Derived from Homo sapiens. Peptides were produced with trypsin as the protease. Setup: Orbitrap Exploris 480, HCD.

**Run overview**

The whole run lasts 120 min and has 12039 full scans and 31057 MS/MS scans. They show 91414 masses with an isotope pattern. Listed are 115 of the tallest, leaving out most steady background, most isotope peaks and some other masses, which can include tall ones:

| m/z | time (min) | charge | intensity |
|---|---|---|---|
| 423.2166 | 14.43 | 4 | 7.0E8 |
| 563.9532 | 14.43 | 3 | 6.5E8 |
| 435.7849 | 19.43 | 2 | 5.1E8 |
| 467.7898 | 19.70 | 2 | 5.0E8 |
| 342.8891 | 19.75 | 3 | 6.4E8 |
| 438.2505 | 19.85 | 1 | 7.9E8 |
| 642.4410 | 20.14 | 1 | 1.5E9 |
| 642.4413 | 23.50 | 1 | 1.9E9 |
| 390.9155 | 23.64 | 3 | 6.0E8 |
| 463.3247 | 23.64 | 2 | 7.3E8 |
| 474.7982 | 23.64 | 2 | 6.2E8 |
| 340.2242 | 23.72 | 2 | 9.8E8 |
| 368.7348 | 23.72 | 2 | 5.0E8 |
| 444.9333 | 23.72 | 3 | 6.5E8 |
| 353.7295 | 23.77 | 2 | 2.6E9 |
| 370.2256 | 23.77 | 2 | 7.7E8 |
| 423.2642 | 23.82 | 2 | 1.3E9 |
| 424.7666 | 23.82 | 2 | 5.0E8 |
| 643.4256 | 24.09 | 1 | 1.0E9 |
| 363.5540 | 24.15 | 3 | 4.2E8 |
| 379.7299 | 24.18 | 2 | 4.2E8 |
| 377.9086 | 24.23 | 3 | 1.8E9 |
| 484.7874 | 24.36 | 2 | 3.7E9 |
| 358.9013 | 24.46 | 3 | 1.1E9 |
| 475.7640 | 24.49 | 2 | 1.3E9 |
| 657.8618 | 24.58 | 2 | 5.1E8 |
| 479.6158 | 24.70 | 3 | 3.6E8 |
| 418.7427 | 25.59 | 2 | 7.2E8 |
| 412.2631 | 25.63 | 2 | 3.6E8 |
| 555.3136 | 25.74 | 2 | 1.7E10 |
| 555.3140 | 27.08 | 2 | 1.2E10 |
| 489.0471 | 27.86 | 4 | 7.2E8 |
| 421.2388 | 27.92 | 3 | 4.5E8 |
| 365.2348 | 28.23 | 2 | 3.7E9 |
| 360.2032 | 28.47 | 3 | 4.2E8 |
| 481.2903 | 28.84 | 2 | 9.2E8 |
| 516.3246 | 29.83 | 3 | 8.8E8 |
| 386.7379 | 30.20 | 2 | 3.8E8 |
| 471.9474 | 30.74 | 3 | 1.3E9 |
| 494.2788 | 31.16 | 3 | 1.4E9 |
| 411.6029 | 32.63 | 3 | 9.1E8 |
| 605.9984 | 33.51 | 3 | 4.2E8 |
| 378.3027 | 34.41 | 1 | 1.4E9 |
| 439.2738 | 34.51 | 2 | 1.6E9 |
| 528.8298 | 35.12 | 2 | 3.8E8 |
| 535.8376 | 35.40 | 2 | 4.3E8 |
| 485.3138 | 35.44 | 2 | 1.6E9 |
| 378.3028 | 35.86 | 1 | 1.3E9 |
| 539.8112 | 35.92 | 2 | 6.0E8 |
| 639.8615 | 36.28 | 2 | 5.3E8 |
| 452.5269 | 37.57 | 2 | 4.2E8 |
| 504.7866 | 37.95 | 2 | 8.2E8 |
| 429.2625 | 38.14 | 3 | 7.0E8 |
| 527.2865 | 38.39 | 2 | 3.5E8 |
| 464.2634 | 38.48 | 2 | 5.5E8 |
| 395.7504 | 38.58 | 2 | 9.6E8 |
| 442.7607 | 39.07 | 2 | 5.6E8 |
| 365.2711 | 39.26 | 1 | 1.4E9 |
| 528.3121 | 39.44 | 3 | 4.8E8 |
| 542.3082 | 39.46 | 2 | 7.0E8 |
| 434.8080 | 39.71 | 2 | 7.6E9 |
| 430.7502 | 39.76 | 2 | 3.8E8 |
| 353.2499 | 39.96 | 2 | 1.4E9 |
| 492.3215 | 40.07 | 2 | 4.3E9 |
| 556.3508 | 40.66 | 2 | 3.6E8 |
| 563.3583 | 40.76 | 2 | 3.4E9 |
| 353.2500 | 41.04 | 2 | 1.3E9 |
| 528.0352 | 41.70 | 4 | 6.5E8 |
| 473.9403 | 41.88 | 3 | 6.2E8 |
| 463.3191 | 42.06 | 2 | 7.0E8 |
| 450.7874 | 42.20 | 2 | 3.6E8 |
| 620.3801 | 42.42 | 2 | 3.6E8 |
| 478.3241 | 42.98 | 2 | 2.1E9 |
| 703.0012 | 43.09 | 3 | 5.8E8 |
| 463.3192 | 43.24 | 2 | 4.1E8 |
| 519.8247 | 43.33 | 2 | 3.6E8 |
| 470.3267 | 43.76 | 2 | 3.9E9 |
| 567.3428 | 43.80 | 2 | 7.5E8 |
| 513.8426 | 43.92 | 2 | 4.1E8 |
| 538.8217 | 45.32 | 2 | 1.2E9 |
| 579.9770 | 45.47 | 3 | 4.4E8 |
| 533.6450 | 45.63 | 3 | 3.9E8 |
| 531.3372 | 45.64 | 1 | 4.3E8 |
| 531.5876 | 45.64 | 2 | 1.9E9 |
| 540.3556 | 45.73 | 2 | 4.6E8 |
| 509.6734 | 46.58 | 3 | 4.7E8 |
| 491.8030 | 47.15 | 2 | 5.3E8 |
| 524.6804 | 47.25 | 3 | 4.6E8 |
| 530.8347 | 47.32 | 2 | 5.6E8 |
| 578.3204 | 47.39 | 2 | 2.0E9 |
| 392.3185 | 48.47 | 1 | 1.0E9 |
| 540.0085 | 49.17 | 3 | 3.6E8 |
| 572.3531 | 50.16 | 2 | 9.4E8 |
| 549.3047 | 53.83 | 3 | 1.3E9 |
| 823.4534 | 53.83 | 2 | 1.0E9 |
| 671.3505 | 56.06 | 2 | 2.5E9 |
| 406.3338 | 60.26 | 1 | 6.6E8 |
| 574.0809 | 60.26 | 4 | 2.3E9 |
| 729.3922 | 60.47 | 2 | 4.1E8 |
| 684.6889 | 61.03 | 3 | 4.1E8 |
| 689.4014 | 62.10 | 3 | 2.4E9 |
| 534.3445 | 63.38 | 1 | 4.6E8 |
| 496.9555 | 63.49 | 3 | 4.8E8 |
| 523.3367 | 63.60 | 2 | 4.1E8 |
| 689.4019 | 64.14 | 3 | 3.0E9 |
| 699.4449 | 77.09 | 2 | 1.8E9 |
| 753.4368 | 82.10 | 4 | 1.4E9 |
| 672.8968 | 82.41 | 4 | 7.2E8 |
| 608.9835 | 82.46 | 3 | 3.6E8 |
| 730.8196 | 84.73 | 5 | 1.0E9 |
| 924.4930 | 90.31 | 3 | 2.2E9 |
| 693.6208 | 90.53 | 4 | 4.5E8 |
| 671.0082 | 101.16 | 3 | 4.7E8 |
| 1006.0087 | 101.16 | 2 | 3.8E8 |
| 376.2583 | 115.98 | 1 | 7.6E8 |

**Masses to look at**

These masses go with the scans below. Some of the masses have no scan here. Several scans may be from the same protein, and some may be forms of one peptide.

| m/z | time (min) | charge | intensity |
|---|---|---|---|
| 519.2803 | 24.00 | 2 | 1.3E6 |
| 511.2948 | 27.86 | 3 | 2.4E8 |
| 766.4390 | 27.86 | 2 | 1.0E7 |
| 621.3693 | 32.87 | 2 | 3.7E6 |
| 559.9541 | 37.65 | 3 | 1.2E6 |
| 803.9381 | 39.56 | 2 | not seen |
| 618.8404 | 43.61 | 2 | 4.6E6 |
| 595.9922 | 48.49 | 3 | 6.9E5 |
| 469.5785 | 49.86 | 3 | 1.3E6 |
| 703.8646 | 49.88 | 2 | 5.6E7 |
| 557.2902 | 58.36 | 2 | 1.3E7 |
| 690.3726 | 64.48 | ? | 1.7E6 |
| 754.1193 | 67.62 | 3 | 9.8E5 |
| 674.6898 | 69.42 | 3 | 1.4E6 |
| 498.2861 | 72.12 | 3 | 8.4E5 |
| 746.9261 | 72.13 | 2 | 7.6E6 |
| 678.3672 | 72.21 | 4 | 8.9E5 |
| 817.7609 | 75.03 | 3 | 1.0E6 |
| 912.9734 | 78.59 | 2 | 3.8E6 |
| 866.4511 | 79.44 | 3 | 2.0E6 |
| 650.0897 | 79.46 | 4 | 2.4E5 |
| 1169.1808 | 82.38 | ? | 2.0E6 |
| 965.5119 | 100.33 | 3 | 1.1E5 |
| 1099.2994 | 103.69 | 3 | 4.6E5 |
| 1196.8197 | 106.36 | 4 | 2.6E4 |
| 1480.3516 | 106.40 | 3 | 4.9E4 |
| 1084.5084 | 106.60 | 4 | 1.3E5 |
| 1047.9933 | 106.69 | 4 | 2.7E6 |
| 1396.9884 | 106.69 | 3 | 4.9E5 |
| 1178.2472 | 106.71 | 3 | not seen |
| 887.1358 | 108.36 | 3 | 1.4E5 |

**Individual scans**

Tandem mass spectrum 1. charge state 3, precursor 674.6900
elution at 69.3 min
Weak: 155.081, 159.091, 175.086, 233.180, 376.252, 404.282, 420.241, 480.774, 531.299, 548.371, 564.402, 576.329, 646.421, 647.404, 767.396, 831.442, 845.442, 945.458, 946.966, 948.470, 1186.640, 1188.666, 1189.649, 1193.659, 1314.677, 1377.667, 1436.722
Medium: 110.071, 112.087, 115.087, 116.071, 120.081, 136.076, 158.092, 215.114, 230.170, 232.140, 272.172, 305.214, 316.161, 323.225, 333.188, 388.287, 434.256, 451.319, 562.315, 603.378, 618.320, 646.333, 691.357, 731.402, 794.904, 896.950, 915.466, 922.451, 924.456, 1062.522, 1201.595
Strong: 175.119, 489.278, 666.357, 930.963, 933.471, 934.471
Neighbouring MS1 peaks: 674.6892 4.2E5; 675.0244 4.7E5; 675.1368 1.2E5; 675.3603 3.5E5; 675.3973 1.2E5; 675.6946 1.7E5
Sequence: (tmtpro)-EQELREW(ox)IEGVTGR
Certainty: 0.90
Peak labels:
| m/z | ion |
|---|---|
| 112.087 | immonium R-NH3 |
| 158.092 | y1-NH3 |
| 159.091 | immonium W |
| 175.119 | y1 |
| 215.114 | y2-NH3 |
| 232.140 | y2 |
| 305.214 | intact tag |
| 316.161 | y3-NH3 |
| 333.188 | y3 |
| 434.256 | b1 |
| 480.774 | b5++ |
| 489.278 | y5 |
| 562.315 | b2 |
| 618.320 | y6 |
| 646.333 | b7++ |
| 666.357 | y11++ |
| 691.357 | b3 |
| 731.402 | y7 |
| 767.396 | b9++ |
| 794.904 | y13++ |
| 845.442 | b11++ |
| 915.466 | y8-H2O |
| 933.471 | y8 |
| 934.471 | y8 iso1 |
| 1062.522 | y9 |
| 1201.595 | y10-NH3 |
| 1314.677 | y11-NH3 |

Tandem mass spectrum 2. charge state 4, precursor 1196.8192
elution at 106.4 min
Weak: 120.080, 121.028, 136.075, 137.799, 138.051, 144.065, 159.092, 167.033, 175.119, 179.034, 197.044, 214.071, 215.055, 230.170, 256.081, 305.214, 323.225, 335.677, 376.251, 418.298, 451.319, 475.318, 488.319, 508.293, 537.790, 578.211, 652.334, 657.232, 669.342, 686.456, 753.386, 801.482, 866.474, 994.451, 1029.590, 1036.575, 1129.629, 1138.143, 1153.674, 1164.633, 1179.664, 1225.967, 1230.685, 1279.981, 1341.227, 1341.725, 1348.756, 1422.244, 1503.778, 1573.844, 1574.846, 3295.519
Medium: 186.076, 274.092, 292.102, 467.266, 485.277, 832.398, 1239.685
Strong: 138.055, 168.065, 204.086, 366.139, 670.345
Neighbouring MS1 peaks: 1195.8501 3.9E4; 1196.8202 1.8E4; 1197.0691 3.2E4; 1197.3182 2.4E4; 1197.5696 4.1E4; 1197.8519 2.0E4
Sequence: (tmtpro)-AVNITSENLIDDVVSLIR carrying about 2508 Da of N-glycan of unsettled composition, taking the precursor as the M+1 isotope peak
Certainty: 0.90
Peak labels:
| m/z | ion |
|---|---|
| 138.055 | oxonium HexNAc fragment |
| 144.065 | oxonium HexNAc fragment |
| 168.065 | oxonium HexNAc-2H2O |
| 175.119 | y1 |
| 186.076 | oxonium HexNAc-H2O |
| 204.086 | oxonium HexNAc |
| 305.214 | intact tag |
| 366.139 | oxonium HexHexNAc |
| 376.251 | b1 |
| 475.318 | b2 |
| 488.319 | y4 |
| 686.456 | y6 |
| 801.482 | y7 |
| 1029.590 | y9 |
| 1138.143 | Y0++ |
| 1239.685 | y11-NH3 |
| 1341.227 | Y2++ |
| 1341.725 | Y2++ iso1 |
| 1422.244 | Y3++ |
| 1573.844 | y14 |
| 1574.846 | y14 iso1 |

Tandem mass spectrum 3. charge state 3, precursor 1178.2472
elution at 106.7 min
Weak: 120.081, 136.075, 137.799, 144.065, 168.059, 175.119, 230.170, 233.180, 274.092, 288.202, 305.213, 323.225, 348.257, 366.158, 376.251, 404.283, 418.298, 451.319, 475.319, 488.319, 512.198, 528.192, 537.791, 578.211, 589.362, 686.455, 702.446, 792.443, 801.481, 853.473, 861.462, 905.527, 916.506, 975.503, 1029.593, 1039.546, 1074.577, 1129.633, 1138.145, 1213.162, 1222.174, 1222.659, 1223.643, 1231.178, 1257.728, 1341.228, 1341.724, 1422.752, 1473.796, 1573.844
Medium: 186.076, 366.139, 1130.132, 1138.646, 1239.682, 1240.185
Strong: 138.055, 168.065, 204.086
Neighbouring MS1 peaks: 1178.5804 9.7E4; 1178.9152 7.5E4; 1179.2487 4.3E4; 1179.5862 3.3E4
Sequence: (tmtpro)-AVNITSENLIDDVVSLIR carrying about 1257 Da of N-glycan of unsettled composition
Certainty: 0.90
Peak labels:
| m/z | ion |
|---|---|
| 138.055 | oxonium HexNAc fragment |
| 144.065 | oxonium HexNAc fragment |
| 168.065 | oxonium HexNAc-2H2O |
| 175.119 | y1 |
| 186.076 | oxonium HexNAc-H2O |
| 204.086 | oxonium HexNAc |
| 288.202 | y2 |
| 305.213 | intact tag |
| 348.257 | a1 |
| 366.139 | oxonium HexHexNAc |
| 376.251 | b1 |
| 475.319 | b2 |
| 488.319 | y4 |
| 528.192 | oxonium Hex2HexNAc |
| 589.362 | b3 |
| 686.455 | y6 |
| 702.446 | b4 |
| 801.481 | y7 |
| 916.506 | y8 |
| 1029.593 | y9 |
| 1138.145 | Y0++ |
| 1138.646 | Y0++ iso1 |
| 1239.682 | y11-NH3 |
| 1341.228 | Y2++ |
| 1341.724 | Y2++ iso1 |
| 1573.844 | y14 |

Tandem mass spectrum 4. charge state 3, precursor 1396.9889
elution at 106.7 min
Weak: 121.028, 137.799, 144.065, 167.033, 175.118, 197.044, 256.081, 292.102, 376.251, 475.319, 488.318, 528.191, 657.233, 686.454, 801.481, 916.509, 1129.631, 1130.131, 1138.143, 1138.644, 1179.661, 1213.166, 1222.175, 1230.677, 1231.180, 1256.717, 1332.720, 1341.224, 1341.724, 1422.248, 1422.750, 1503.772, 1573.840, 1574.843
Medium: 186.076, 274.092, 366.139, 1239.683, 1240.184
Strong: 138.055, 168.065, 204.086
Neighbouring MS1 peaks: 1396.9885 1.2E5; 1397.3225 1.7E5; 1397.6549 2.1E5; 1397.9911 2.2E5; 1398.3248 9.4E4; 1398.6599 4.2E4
Sequence: (tmtpro)-AVN(HexNAc4Hex5NeuAc1)ITSENLIDDVVSLIR
Certainty: 0.90
Peak labels:
| m/z | ion |
|---|---|
| 138.055 | oxonium HexNAc fragment |
| 144.065 | oxonium HexNAc fragment |
| 168.065 | oxonium HexNAc-2H2O |
| 175.118 | y1 |
| 186.076 | oxonium HexNAc-H2O |
| 204.086 | oxonium HexNAc |
| 274.092 | oxonium NeuAc-H2O |
| 292.102 | oxonium NeuAc |
| 366.139 | oxonium HexHexNAc |
| 376.251 | b1 |
| 475.319 | b2 |
| 488.318 | y4 |
| 528.191 | oxonium Hex2HexNAc |
| 657.233 | oxonium HexHexNAcNeuAc |
| 686.454 | y6 |
| 801.481 | y7 |
| 916.509 | y8 |
| 1138.143 | Y0++ |
| 1138.644 | Y0++ iso1 |
| 1239.683 | y11-NH3 |
| 1256.717 | y11 |
| 1341.224 | Y2++ |
| 1341.724 | Y2++ iso1 |
| 1422.248 | Y3++ |
| 1573.840 | y14 |
| 1574.843 | y14 iso1 |

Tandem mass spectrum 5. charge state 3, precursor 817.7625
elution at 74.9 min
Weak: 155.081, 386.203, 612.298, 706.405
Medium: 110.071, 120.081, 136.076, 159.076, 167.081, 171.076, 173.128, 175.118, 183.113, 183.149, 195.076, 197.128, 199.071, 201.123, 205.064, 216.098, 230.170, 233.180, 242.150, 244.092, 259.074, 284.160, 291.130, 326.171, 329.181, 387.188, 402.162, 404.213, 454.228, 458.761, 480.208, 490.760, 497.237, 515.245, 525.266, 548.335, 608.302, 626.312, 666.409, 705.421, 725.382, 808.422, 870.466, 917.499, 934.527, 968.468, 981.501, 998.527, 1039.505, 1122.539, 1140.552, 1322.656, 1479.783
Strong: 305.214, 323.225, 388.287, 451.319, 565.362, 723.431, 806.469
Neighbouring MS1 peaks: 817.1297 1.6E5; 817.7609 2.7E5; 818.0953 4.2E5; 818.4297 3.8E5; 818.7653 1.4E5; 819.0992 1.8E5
Sequence: LGTDQPLDQATISLQM(ox)GTNK(tmtpro)
Certainty: 0.99
Peak labels:
| m/z | ion |
|---|---|
| 159.076 | int. GT |
| 173.128 | int. IS-CO |
| 183.113 | int. IS-H2O |
| 201.123 | int. IS |
| 205.064 | int. M(ox)G |
| 216.098 | int. TN |
| 242.150 | int. LQ |
| 244.092 | int. DQ |
| 305.214 | intact tag |
| 326.171 | int. PLD |
| 329.181 | int. SLQ |
| 387.188 | b4 |
| 402.162 | int. GTDQ |
| 451.319 | y1 |
| 454.228 | int. DQPL |
| 490.760 | y6-H2O++ |
| 497.237 | b5-H2O |
| 515.245 | b5 |
| 525.266 | int. PLDQA |
| 548.335 | y2-NH3 |
| 565.362 | y2 |
| 612.298 | b6 |
| 626.312 | int. PLDQAT |
| 666.409 | y3 |
| 705.421 | y4-H2O |
| 706.405 | y4-NH3 |
| 723.431 | y4 |
| 725.382 | b7 |
| 806.469 | y5-CH4SO |
| 870.466 | y5 |
| 934.527 | y6-CH4SO |
| 968.468 | b9 |
| 981.501 | y6-NH3 |
| 998.527 | y6 |
| 1039.505 | b10 |
| 1122.539 | b11-H2O |
| 1140.552 | b11 |
| 1322.656 | b13-H2O |

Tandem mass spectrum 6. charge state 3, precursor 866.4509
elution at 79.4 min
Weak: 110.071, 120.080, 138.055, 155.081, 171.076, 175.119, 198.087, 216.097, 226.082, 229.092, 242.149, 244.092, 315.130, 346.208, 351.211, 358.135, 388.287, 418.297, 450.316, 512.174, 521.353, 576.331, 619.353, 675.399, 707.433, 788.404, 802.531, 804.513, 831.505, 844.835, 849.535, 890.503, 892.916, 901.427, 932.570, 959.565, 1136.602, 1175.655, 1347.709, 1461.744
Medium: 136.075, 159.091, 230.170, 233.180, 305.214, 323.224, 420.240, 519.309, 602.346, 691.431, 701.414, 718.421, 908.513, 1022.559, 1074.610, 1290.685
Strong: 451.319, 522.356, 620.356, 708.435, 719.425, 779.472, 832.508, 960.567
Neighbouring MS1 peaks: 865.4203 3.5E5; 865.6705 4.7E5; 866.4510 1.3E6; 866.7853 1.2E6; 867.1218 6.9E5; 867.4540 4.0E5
Sequence: (tmtpro)-DVTVLQNTDGNNNEAWAK(tmtpro)
Certainty: 0.99
Peak labels:
| m/z | ion |
|---|---|
| 159.091 | immonium W |
| 198.087 | int. NT-H2O |
| 216.097 | int. NT |
| 226.082 | int. NE-H2O |
| 229.092 | int. NN |
| 242.149 | int. LQ |
| 244.092 | int. NE |
| 305.214 | intact tag |
| 315.130 | int. NEA |
| 346.208 | y3-NH3++ |
| 358.135 | int. NNE |
| 420.240 | b1 |
| 451.319 | y1 |
| 519.309 | b2 |
| 522.356 | y2 |
| 602.346 | b3-H2O |
| 620.356 | b3 |
| 691.431 | a4 |
| 701.414 | b4-H2O |
| 708.435 | y3 |
| 719.425 | b4 |
| 779.472 | y4 |
| 804.513 | a5 |
| 832.508 | b5 |
| 890.503 | y5-H2O |
| 908.513 | y5 |
| 932.570 | a6 |
| 960.567 | b6 |
| 1022.559 | y6 |
| 1074.610 | b7 |
| 1136.602 | y7 |
| 1175.655 | b8 |
| 1290.685 | b9 |
| 1347.709 | b10 |
| 1461.744 | b11 |

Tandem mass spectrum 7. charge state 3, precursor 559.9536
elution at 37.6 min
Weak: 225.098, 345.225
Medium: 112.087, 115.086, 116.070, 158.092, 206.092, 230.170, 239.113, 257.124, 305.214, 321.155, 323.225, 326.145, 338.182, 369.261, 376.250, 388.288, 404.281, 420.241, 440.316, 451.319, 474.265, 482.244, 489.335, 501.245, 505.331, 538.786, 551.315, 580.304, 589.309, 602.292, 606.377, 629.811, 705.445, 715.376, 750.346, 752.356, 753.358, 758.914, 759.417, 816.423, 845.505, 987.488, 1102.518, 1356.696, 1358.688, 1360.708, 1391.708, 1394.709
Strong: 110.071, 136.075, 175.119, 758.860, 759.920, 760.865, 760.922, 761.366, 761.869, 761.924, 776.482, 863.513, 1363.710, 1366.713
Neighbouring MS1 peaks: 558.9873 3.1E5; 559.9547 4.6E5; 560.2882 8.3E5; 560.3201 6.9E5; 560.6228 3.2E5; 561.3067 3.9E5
Sequence: (tmtpro)-DRDGNTLTYYR
Certainty: 0.99
Peak labels:
| m/z | ion |
|---|---|
| 112.087 | immonium R-NH3 |
| 136.075 | immonium Y |
| 158.092 | y1-NH3 |
| 175.119 | y1 |
| 305.214 | intact tag |
| 321.155 | y2-NH3 |
| 338.182 | y2 |
| 420.241 | b1 |
| 482.244 | b6++ |
| 501.245 | y3 |
| 538.786 | b7++ |
| 580.304 | b8-H2O++ |
| 589.309 | b8++ |
| 602.292 | y4 |
| 629.811 | y10++ |
| 715.376 | y5 |
| 816.423 | y6 |
| 987.488 | y8 |
| 1102.518 | y9 |

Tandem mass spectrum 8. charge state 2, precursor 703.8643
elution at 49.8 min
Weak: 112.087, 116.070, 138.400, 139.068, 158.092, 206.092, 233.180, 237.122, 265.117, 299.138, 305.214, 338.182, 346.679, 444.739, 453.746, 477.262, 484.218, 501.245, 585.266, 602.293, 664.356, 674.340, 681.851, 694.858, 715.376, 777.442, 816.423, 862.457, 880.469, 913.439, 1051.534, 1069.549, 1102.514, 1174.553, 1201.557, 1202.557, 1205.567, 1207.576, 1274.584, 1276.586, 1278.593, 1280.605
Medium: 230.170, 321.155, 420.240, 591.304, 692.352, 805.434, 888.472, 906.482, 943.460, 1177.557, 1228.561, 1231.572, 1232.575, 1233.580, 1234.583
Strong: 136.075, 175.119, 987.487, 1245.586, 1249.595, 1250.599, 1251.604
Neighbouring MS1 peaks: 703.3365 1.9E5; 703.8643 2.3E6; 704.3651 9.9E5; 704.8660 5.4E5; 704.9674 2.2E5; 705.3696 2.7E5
Against scan 7, this peptide measures about 271.12 Da lighter. Recurring here: that scan's b1, y1, y2, y3, y4, y5, y6 and y8.
Sequence: (tmtpro)-DGNTLTYYR
Certainty: 0.99
Peak labels:
| m/z | ion |
|---|---|
| 112.087 | immonium R-NH3 |
| 136.075 | immonium Y |
| 158.092 | y1-NH3 |
| 175.119 | y1 |
| 237.122 | int. TY-CO |
| 265.117 | int. TY |
| 305.214 | intact tag |
| 321.155 | y2-NH3 |
| 338.182 | y2 |
| 420.240 | b1 |
| 477.262 | b2 |
| 484.218 | y3-NH3 |
| 501.245 | y3 |
| 585.266 | y4-NH3 |
| 591.304 | b3 |
| 602.293 | y4 |
| 664.356 | a4 |
| 674.340 | b4-H2O |
| 692.352 | b4 |
| 694.858 | precursor-H2O++ |
| 715.376 | y5 |
| 777.442 | a5 |
| 805.434 | b5 |
| 816.423 | y6 |
| 888.472 | b6-H2O |
| 906.482 | b6 |
| 913.439 | y7-NH3 |
| 987.487 | y8 |
| 1051.534 | b7-H2O |
| 1069.549 | b7 |

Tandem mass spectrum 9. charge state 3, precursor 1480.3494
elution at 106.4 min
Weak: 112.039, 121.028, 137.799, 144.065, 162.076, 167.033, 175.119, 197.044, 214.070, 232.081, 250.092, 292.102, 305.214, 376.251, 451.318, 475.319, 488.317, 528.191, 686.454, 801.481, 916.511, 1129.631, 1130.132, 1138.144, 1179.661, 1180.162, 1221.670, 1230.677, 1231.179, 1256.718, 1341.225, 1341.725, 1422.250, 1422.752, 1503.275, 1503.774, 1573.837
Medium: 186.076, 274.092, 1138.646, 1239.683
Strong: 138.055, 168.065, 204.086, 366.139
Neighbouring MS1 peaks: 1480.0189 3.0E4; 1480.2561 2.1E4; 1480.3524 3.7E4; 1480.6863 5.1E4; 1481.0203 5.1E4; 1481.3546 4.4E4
Sequence: (tmtpro)-AVN(HexNAc3Hex6NeuAc2)ITSENLIDDVVSLIR
Certainty: 0.90
Peak labels:
| m/z | ion |
|---|---|
| 138.055 | oxonium HexNAc fragment |
| 144.065 | oxonium HexNAc fragment |
| 168.065 | oxonium HexNAc-2H2O |
| 175.119 | y1 |
| 186.076 | oxonium HexNAc-H2O |
| 204.086 | oxonium HexNAc |
| 274.092 | oxonium NeuAc-H2O |
| 292.102 | oxonium NeuAc |
| 305.214 | intact tag |
| 366.139 | oxonium HexHexNAc |
| 376.251 | b1 |
| 475.319 | b2 |
| 488.317 | y4 |
| 528.191 | oxonium Hex2HexNAc |
| 686.454 | y6 |
| 801.481 | y7 |
| 916.511 | y8 |
| 1138.144 | Y0++ |
| 1138.646 | Y0++ iso1 |
| 1239.683 | y11-NH3 |
| 1256.718 | y11 |
| 1341.225 | Y2++ |
| 1341.725 | Y2++ iso1 |
| 1422.250 | Y3++ |
| 1422.752 | Y3++ iso1 |
| 1503.275 | Y4++ |
| 1503.774 | Y4++ iso1 |
| 1573.837 | y14 |

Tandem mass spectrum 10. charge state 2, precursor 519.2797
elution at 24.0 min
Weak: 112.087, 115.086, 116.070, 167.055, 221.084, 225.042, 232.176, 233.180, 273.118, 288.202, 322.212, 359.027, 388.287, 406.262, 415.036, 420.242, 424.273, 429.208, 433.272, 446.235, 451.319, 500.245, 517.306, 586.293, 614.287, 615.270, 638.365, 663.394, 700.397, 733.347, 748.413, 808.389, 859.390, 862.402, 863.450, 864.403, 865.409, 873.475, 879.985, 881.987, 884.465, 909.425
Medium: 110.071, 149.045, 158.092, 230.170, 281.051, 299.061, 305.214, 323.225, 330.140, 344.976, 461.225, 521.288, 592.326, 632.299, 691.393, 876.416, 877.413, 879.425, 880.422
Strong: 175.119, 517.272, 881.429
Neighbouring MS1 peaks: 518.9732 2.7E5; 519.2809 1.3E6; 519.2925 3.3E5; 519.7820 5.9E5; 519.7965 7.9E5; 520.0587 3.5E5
Sequence: (tmtpro)-TDAVGDR
Certainty: 0.99
Peak labels:
| m/z | ion |
|---|---|
| 112.087 | immonium R-NH3 |
| 158.092 | y1-NH3 |
| 175.119 | y1 |
| 273.118 | y2-NH3 |
| 305.214 | intact tag |
| 330.140 | y3-NH3 |
| 406.262 | b1 |
| 429.208 | y4-NH3 |
| 446.235 | y4 |
| 500.245 | y5-NH3 |
| 517.272 | y5 |
| 521.288 | b2 |
| 592.326 | b3 |
| 614.287 | y6-H2O |
| 615.270 | y6-NH3 |
| 632.299 | y6 |
| 663.394 | a4 |
| 691.393 | b4 |
| 748.413 | b5 |
| 863.450 | b6 |

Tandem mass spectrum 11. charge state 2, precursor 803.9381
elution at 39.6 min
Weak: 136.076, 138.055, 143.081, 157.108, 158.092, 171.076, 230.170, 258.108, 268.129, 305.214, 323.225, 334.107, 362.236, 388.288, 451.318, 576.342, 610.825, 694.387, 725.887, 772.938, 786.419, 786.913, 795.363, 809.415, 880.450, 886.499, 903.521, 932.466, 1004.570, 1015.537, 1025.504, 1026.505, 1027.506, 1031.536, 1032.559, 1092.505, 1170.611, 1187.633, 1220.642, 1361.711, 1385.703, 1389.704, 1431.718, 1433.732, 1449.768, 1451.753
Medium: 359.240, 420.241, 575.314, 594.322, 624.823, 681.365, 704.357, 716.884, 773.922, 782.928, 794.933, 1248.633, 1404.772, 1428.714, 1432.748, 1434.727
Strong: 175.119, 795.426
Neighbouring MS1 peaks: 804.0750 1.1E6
Sequence: (tmtpro)-DRVVEESELAR
Certainty: 0.99
Peak labels:
| m/z | ion |
|---|---|
| 157.108 | y1-H2O |
| 158.092 | y1-NH3 |
| 175.119 | y1 |
| 305.214 | intact tag |
| 359.240 | y3 |
| 420.241 | b1 |
| 575.314 | y5 |
| 576.342 | b2 |
| 594.322 | y10++ |
| 624.823 | b8++ |
| 681.365 | b9++ |
| 704.357 | y6 |
| 716.884 | b10++ |
| 794.933 | precursor-H2O++ |
| 795.426 | precursor-NH3++ |
| 886.499 | b5-NH3 |
| 903.521 | b5 |
| 932.466 | y8 |
| 1004.570 | a6 |
| 1015.537 | b6-NH3 |
| 1031.536 | y9 |
| 1032.559 | b6 |
| 1170.611 | y10-NH3 |
| 1187.633 | y10 |
| 1220.642 | a8 |
| 1248.633 | b8 |
| 1361.711 | b9 |
| 1404.772 | a10 |
| 1432.748 | b10 |

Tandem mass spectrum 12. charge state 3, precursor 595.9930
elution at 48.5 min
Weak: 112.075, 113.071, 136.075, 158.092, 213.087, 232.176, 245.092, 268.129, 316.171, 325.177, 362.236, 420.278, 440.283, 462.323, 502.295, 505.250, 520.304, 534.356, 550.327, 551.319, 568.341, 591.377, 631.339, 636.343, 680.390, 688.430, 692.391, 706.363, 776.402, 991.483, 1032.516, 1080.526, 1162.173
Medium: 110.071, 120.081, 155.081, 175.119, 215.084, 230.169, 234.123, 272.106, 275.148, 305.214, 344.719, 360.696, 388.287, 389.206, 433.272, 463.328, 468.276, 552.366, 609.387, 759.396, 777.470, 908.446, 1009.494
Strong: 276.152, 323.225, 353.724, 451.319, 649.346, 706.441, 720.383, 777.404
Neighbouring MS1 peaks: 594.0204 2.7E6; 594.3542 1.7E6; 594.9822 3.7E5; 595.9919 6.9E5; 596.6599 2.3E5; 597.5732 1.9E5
Sequence: (tmtpro)-GASQ(deam)AGMTAPGTK(tmtpro)
Certainty: 0.99
Peak labels:
| m/z | ion |
|---|---|
| 155.081 | int. PG |
| 305.214 | intact tag |
| 344.719 | y4-H2O++ |
| 353.724 | y4++ |
| 362.236 | b1 |
| 433.272 | b2 |
| 451.319 | y1 |
| 502.295 | b3-H2O |
| 520.304 | b3 |
| 534.356 | y2-H2O |
| 552.366 | y2 |
| 591.377 | y3-H2O |
| 609.387 | y3 |
| 631.339 | b4-H2O |
| 649.346 | b4 |
| 688.430 | y4-H2O |
| 692.391 | a5 |
| 706.441 | y4 |
| 720.383 | b5 |
| 759.396 | b6-H2O |
| 777.404 | b6 |
| 777.470 | y5 |
| 908.446 | b7 |
| 991.483 | b8-H2O |
| 1009.494 | b8 |
| 1080.526 | b9 |

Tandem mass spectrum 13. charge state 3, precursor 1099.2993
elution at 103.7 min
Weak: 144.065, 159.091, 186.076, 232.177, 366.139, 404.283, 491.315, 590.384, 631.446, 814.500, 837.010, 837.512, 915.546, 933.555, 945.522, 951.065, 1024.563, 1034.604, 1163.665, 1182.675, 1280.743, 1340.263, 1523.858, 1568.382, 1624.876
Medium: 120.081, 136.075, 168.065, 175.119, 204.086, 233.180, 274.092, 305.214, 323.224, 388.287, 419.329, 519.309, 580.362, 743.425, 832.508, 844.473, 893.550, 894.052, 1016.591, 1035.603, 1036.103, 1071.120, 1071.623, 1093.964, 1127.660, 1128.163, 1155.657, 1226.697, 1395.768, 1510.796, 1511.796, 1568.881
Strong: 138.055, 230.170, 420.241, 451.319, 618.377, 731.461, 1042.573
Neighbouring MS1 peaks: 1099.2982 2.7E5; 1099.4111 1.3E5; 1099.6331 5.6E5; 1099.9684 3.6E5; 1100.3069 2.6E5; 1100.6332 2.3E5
Sequence: none found

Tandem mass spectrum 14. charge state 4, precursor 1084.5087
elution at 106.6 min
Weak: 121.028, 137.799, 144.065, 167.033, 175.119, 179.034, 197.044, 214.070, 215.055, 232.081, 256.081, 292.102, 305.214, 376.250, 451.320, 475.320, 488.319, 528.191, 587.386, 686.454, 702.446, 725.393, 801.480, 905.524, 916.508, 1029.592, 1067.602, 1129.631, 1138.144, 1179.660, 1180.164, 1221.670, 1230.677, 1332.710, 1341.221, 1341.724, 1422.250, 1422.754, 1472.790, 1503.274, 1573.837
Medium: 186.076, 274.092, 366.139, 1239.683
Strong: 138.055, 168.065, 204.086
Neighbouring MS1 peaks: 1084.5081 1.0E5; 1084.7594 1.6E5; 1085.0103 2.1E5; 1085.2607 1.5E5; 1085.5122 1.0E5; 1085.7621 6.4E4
Sequence: (tmtpro)-AVNITSENLIDDVVSLIR, glycosylated (about 2060 Da of glycan, composition uncertain)
Certainty: 0.90
Peak labels:
| m/z | ion |
|---|---|
| 138.055 | oxonium HexNAc fragment |
| 144.065 | oxonium HexNAc fragment |
| 168.065 | oxonium HexNAc-2H2O |
| 175.119 | y1 |
| 186.076 | oxonium HexNAc-H2O |
| 204.086 | oxonium HexNAc |
| 274.092 | oxonium NeuAc-H2O |
| 292.102 | oxonium NeuAc |
| 305.214 | intact tag |
| 366.139 | oxonium HexHexNAc |
| 376.250 | b1 |
| 475.320 | b2 |
| 488.319 | y4 |
| 528.191 | oxonium Hex2HexNAc |
| 587.386 | y5 |
| 686.454 | y6 |
| 702.446 | b4 |
| 801.480 | y7 |
| 916.508 | y8 |
| 1029.592 | y9 |
| 1138.144 | Y0++ |
| 1239.683 | y11-NH3 |
| 1341.221 | Y2++ |
| 1341.724 | Y2++ iso1 |
| 1422.250 | Y3++ |
| 1422.754 | Y3++ iso1 |
| 1472.790 | y13 |
| 1503.274 | Y4++ |
| 1573.837 | y14 |

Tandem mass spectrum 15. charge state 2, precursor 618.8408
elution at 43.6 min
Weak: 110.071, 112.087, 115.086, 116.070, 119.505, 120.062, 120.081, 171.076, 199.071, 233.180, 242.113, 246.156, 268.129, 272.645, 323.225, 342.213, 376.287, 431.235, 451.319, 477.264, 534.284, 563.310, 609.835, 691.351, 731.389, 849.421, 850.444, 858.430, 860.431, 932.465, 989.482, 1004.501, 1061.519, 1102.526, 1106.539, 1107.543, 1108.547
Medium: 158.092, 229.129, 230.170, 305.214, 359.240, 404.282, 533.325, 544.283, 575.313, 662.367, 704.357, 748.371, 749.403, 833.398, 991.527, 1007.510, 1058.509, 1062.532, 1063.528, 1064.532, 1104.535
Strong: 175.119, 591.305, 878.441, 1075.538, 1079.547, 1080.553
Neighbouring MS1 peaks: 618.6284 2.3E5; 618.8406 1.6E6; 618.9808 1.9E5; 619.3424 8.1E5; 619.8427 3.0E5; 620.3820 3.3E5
Relative to scan 11, the neutral mass is about 370.19 Da lighter. Recurring here: that scan's y1, y3, y5 and y6. Moved by the same mass: that scan's b5 to 533.325 (b2 here), b6 to 662.367 (b3 here), b8 to 878.441 (b5 here), b9 to 991.527 (b6 here).
Sequence: (tmtpro)-VEESELAR
Certainty: 0.99
Peak labels:
| m/z | ion |
|---|---|
| 112.087 | immonium R-NH3 |
| 158.092 | y1-NH3 |
| 175.119 | y1 |
| 229.129 | y2-NH3 |
| 246.156 | y2 |
| 305.214 | intact tag |
| 342.213 | y3-NH3 |
| 359.240 | y3 |
| 376.287 | a1 |
| 404.282 | b1 |
| 533.325 | b2 |
| 575.313 | y5 |
| 609.835 | precursor-H2O++ |
| 662.367 | b3 |
| 704.357 | y6 |
| 731.389 | b4-H2O |
| 749.403 | b4 |
| 833.398 | y7 |
| 850.444 | a5 |
| 860.431 | b5-H2O |
| 878.441 | b5 |
| 991.527 | b6 |

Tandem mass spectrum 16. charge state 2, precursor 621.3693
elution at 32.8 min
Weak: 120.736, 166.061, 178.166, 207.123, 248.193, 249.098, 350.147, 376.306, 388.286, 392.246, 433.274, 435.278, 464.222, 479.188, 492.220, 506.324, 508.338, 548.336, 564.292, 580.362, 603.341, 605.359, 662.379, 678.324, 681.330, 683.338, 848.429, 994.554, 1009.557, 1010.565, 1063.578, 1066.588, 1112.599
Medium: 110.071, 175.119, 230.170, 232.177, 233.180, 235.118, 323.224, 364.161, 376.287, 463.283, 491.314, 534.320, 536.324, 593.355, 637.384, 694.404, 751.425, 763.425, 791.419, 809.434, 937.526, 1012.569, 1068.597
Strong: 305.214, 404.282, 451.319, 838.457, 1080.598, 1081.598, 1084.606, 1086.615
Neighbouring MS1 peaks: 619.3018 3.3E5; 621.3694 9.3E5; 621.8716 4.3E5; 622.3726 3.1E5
Sequence: (tmtpro)-VSGGGEK(tmtpro)
Certainty: 0.99
Peak labels:
| m/z | ion |
|---|---|
| 305.214 | intact tag |
| 376.287 | a1 |
| 404.282 | b1 |
| 451.319 | y1 |
| 491.314 | b2 |
| 548.336 | b3 |
| 580.362 | y2 |
| 605.359 | b4 |
| 637.384 | y3 |
| 662.379 | b5 |
| 694.404 | y4 |
| 751.425 | y5 |
| 763.425 | a6 |
| 791.419 | b6 |
| 838.457 | y6 |

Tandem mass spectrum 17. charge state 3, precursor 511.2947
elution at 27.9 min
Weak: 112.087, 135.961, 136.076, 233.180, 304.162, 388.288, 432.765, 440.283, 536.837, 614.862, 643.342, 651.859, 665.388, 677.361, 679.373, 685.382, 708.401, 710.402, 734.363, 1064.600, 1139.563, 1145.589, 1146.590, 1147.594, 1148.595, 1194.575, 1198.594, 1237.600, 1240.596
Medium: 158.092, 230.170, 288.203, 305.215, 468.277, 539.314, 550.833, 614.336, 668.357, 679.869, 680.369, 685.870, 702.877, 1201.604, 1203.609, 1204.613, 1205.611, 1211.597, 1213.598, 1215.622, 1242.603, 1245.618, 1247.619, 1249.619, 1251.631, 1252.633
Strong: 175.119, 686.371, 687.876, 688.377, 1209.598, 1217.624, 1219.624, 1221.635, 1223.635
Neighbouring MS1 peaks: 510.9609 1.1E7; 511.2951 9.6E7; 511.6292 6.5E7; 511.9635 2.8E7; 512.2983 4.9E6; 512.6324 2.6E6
Sequence: (tmtpro)-YAEK(tmtpro)QER
Certainty: 0.99
Peak labels:
| m/z | ion |
|---|---|
| 112.087 | immonium R-NH3 |
| 136.076 | immonium Y |
| 158.092 | y1-NH3 |
| 175.119 | y1 |
| 304.162 | y2 |
| 305.215 | intact tag |
| 432.765 | y4++ |
| 440.283 | a1 |
| 468.277 | b1 |
| 539.314 | b2 |
| 550.833 | b4++ |
| 614.862 | b5++ |
| 668.357 | b3 |
| 1064.600 | y6 |

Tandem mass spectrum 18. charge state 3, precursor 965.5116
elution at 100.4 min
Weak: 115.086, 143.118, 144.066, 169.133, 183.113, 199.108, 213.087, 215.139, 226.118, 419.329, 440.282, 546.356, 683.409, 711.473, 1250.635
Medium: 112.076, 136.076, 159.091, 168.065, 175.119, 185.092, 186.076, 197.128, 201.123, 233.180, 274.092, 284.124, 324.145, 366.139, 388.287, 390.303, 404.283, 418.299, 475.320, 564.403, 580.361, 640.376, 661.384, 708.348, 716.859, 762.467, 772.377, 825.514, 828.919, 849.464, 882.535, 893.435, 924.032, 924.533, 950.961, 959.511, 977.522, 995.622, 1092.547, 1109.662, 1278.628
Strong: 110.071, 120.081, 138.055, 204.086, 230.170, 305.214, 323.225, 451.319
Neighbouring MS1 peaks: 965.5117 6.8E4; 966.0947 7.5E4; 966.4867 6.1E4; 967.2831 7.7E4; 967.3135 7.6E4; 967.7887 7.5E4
Sequence: (tmtpro)-INESTQN(deam)WHQLENIGNFIK(tmtpro)
Certainty: 0.99
Peak labels:
| m/z | ion |
|---|---|
| 110.071 | immonium H |
| 120.081 | immonium F |
| 159.091 | immonium W |
| 305.214 | intact tag |
| 324.145 | int. WH |
| 390.303 | a1 |
| 418.299 | b1 |
| 451.319 | y1 |
| 564.403 | y2 |
| 661.384 | b3 |
| 708.348 | b9++ |
| 711.473 | y3 |
| 772.377 | b10++ |
| 825.514 | y4 |
| 828.919 | b11++ |
| 849.464 | b5 |
| 882.535 | y5 |
| 893.435 | b12++ |
| 959.511 | y13++ |
| 977.522 | b6 |
| 995.622 | y6 |
| 1092.547 | b7 |
| 1109.662 | y7 |
| 1250.635 | a8 |
| 1278.628 | b8 |

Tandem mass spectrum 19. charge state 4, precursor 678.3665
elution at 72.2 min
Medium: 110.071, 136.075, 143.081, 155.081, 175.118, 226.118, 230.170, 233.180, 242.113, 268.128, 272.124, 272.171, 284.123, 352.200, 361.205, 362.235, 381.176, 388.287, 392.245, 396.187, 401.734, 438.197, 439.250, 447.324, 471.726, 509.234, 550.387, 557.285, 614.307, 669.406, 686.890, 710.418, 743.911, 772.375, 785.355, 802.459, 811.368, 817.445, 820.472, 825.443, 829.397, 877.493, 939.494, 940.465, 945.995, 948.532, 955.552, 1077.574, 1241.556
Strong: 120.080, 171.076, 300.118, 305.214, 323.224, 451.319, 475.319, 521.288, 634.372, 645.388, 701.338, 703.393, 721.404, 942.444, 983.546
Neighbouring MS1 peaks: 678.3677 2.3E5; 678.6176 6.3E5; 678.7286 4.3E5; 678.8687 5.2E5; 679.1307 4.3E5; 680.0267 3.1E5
Sequence: (tmtpro)-SEISVGAEFNK(tmtpro)DDC(cam)VK(tmtpro)
Certainty: 0.99
Peak labels:
| m/z | ion |
|---|---|
| 120.080 | immonium F |
| 305.214 | intact tag |
| 392.245 | b1 |
| 451.319 | y1 |
| 521.288 | b2 |
| 550.387 | y2 |
| 634.372 | b3 |
| 686.890 | y6++ |
| 703.393 | b4-H2O |
| 710.418 | y3 |
| 721.404 | b4 |
| 743.911 | y7++ |
| 802.459 | b5-H2O |
| 817.445 | y8++ |
| 820.472 | b5 |
| 825.443 | y4 |
| 877.493 | b6 |
| 940.465 | y5 |
| 945.995 | y11++ |
| 948.532 | b7 |
| 1077.574 | b8 |

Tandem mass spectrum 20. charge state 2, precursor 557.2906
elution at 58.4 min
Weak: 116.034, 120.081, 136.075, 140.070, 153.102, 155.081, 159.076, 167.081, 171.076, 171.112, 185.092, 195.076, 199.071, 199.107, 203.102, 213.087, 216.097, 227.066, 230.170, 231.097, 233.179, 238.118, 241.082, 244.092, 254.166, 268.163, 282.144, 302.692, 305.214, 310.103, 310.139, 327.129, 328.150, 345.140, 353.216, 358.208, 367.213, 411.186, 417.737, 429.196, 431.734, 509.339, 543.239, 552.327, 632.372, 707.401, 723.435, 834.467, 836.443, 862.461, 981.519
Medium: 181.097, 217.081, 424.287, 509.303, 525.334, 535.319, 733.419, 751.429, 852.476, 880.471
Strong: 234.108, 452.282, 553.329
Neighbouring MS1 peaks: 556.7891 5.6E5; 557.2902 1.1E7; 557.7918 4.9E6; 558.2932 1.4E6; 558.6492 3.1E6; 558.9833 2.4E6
Sequence: (tmtpro)-FTPTETN
Certainty: 0.98
Peak labels:
| m/z | ion |
|---|---|
| 116.034 | y1-NH3 |
| 120.081 | immonium F |
| 171.112 | int. TP-CO |
| 181.097 | int. TP-H2O |
| 199.107 | int. TP |
| 203.102 | int. TE-CO |
| 213.087 | int. TE-H2O |
| 216.097 | y2-H2O |
| 217.081 | y2-NH3 |
| 231.097 | int. TE |
| 234.108 | y2 |
| 305.214 | intact tag |
| 310.139 | int. PTE-H2O |
| 328.150 | int. PTE |
| 345.140 | y3-H2O |
| 424.287 | a1 |
| 429.196 | int. TPTE |
| 452.282 | b1 |
| 525.334 | a2 |
| 535.319 | b2-H2O |
| 543.239 | y5-H2O |
| 553.329 | b2 |
| 632.372 | b3-H2O |
| 723.435 | a4 |
| 733.419 | b4-H2O |
| 751.429 | b4 |
| 852.476 | a5 |
| 862.461 | b5-H2O |
| 880.471 | b5 |
| 981.519 | b6 |

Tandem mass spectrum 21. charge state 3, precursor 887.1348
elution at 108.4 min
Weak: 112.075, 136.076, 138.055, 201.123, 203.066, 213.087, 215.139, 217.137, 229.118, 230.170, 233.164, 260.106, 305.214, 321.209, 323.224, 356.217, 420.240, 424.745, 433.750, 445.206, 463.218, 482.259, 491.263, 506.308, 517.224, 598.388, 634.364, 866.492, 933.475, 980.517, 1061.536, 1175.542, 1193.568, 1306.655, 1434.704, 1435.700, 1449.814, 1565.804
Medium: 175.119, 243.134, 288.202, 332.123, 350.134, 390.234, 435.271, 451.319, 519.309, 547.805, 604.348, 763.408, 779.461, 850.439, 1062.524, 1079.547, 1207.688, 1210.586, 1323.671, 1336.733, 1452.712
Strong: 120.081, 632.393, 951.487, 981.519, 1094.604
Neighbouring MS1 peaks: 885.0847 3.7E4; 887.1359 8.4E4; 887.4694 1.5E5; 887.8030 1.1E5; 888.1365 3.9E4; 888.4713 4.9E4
Sequence: (tmtpro)-DVLFSDLIELMQTSEQAFLR
Certainty: 0.99
Peak labels:
| m/z | ion |
|---|---|
| 120.081 | immonium F |
| 175.119 | y1 |
| 201.123 | int. DL-CO |
| 203.066 | int. SD |
| 215.139 | int. IE-CO |
| 229.118 | int. DL |
| 243.134 | int. IE |
| 260.106 | int. MQ |
| 288.202 | y2 |
| 305.214 | intact tag |
| 332.123 | int. FSD-H2O |
| 350.134 | int. FSD |
| 356.217 | int. LIE |
| 420.240 | b1 |
| 435.271 | y3 |
| 463.218 | int. LFSD |
| 506.308 | y4 |
| 519.309 | b2 |
| 632.393 | b3 |
| 634.364 | y5 |
| 763.408 | y6 |
| 779.461 | b4 |
| 850.439 | y7 |
| 866.492 | b5 |
| 933.475 | y8-H2O |
| 951.487 | y8 |
| 981.519 | b6 |
| 1061.536 | y9-H2O |
| 1062.524 | y9-NH3 |
| 1079.547 | y9 |
| 1094.604 | b7 |
| 1193.568 | y10-NH3 |
| 1207.688 | b8 |
| 1210.586 | y10 |
| 1306.655 | y11-NH3 |
| 1323.671 | y11 |
| 1336.733 | b9 |
| 1434.704 | y12-H2O |
| 1435.700 | y12-H2O iso1 |
| 1449.814 | b10 |
| 1452.712 | y12 |
| 1565.804 | y13 |

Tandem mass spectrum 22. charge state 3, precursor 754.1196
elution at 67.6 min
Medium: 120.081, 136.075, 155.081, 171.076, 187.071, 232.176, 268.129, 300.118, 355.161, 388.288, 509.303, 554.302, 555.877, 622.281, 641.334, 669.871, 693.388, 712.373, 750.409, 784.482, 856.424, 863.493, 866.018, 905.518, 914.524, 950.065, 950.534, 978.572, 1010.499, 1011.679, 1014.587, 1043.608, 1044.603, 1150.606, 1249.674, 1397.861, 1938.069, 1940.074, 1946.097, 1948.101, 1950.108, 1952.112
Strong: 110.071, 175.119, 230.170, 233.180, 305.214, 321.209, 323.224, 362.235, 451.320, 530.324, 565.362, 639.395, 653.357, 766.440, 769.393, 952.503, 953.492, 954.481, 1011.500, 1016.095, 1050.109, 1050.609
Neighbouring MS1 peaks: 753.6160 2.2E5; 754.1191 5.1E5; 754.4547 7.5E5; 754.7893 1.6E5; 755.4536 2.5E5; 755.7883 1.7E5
Sequence: unassigned

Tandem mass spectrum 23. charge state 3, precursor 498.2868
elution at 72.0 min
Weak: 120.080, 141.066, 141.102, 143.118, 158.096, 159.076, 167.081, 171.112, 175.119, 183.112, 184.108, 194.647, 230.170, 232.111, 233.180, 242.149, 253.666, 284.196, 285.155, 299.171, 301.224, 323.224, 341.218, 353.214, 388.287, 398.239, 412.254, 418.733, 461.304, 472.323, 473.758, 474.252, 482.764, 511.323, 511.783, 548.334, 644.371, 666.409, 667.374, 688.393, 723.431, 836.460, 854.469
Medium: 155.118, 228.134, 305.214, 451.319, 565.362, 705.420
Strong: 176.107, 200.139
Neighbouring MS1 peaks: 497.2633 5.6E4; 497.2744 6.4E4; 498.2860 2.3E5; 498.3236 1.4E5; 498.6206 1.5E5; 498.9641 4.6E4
Sequence: NIIGLQMGTNK(tmtpro)
Certainty: 0.99
Peak labels:
| m/z | ion |
|---|---|
| 200.139 | a2 |
| 228.134 | b2 |
| 284.196 | int. IIG |
| 299.171 | int. GLQ |
| 305.214 | intact tag |
| 341.218 | b3 |
| 353.214 | y4-H2O++ |
| 398.239 | b4 |
| 412.254 | int. IGLQ |
| 418.733 | y5-H2O++ |
| 451.319 | y1 |
| 482.764 | y6-H2O++ |
| 511.323 | b5 |
| 548.334 | y2-NH3 |
| 565.362 | y2 |
| 666.409 | y3 |
| 705.420 | y4-H2O |
| 723.431 | y4 |
| 836.460 | y5-H2O |
| 854.469 | y5 |

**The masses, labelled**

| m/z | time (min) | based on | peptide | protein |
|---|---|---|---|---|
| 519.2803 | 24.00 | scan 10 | (tmtpro)-TDAVGDR | C9 |
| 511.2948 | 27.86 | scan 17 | (tmtpro)-YAEK(tmtpro)QER | CNN1 |
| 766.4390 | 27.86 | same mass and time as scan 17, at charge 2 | (tmtpro)-YAEK(tmtpro)QER | CNN1 |
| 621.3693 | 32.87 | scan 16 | (tmtpro)-VSGGGEK(tmtpro) | MYO1F |
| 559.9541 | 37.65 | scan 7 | (tmtpro)-DRDGNTLTYYR | C9 |
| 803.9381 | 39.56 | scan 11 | (tmtpro)-DRVVEESELAR | C9 |
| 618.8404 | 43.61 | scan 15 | (tmtpro)-VEESELAR | C9 |
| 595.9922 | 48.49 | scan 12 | (tmtpro)-GASQ(deam)AGMTAPGTK(tmtpro) | CNN1 |
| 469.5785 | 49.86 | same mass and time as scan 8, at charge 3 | (tmtpro)-DGNTLTYYR | C9 |
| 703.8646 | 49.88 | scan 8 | (tmtpro)-DGNTLTYYR | C9 |
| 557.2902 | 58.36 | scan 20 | (tmtpro)-FTPTETN | C9 |
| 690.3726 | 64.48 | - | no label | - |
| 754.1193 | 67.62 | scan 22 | no label | - |
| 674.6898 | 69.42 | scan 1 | (tmtpro)-EQELREW(ox)IEGVTGR | CNN1 |
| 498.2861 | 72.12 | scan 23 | NIIGLQMGTNK(tmtpro) | CNN1 |
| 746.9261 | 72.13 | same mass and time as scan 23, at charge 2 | NIIGLQMGTNK(tmtpro) | CNN1 |
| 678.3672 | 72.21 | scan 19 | (tmtpro)-SEISVGAEFNK(tmtpro)DDC(cam)VK(tmtpro) | C9 |
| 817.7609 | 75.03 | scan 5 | LGTDQPLDQATISLQM(ox)GTNK(tmtpro) | CNN1 |
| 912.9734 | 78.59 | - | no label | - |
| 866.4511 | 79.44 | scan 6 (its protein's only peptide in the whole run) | (tmtpro)-DVTVLQNTDGNNNEAWAK(tmtpro) | LTF (rests on one peptide) |
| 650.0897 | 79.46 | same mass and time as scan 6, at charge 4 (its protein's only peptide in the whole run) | (tmtpro)-DVTVLQNTDGNNNEAWAK(tmtpro) | LTF (rests on one peptide) |
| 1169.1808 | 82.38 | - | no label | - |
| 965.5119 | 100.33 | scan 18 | (tmtpro)-INESTQN(deam)WHQLENIGNFIK(tmtpro) | CNN1 |
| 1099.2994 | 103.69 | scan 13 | no label | - |
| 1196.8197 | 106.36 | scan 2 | (tmtpro)-AVNITSENLIDDVVSLIR with an N-glycan of about 2508 Da, composition not settled, taking the precursor as the M+1 isotope peak | C9 |
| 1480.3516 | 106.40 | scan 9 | (tmtpro)-AVN(HexNAc3Hex6NeuAc2)ITSENLIDDVVSLIR | C9 |
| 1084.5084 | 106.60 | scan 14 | (tmtpro)-AVNITSENLIDDVVSLIR carrying about 2060 Da of N-glycan of unsettled composition | C9 |
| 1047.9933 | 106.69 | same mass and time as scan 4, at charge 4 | (tmtpro)-AVN(HexNAc4Hex5NeuAc1)ITSENLIDDVVSLIR | C9 |
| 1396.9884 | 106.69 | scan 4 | (tmtpro)-AVN(HexNAc4Hex5NeuAc1)ITSENLIDDVVSLIR | C9 |
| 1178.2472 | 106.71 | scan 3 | (tmtpro)-AVNITSENLIDDVVSLIR with an N-glycan of about 1257 Da, composition not settled | C9 |
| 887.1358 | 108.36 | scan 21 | (tmtpro)-DVLFSDLIELMQTSEQAFLR | MYO1F |

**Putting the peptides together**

- Scans 1, 5, 12, 17, 18 and 23: 6 peptides of Calponin-1 (CNN1, P51911). These scans cover residues 31-44, 75-93, 144-150, 162-172 and 193-225 of its 297 residues.
- Scans 2, 3, 4, 7, 8, 9, 10, 11, 14, 15, 19 and 20: 8 peptides of Complement component C9 (C9, P02748). These scans cover residues 79-85, 144-154, 184-194, 243-249, 392-407 and 413-430 of its 559 residues.
- Scans 16 and 21: 2 peptides of Unconventional myosin-If (MYO1F, O00160). These scans cover residues 130-136 and 522-541 of its 1098 residues.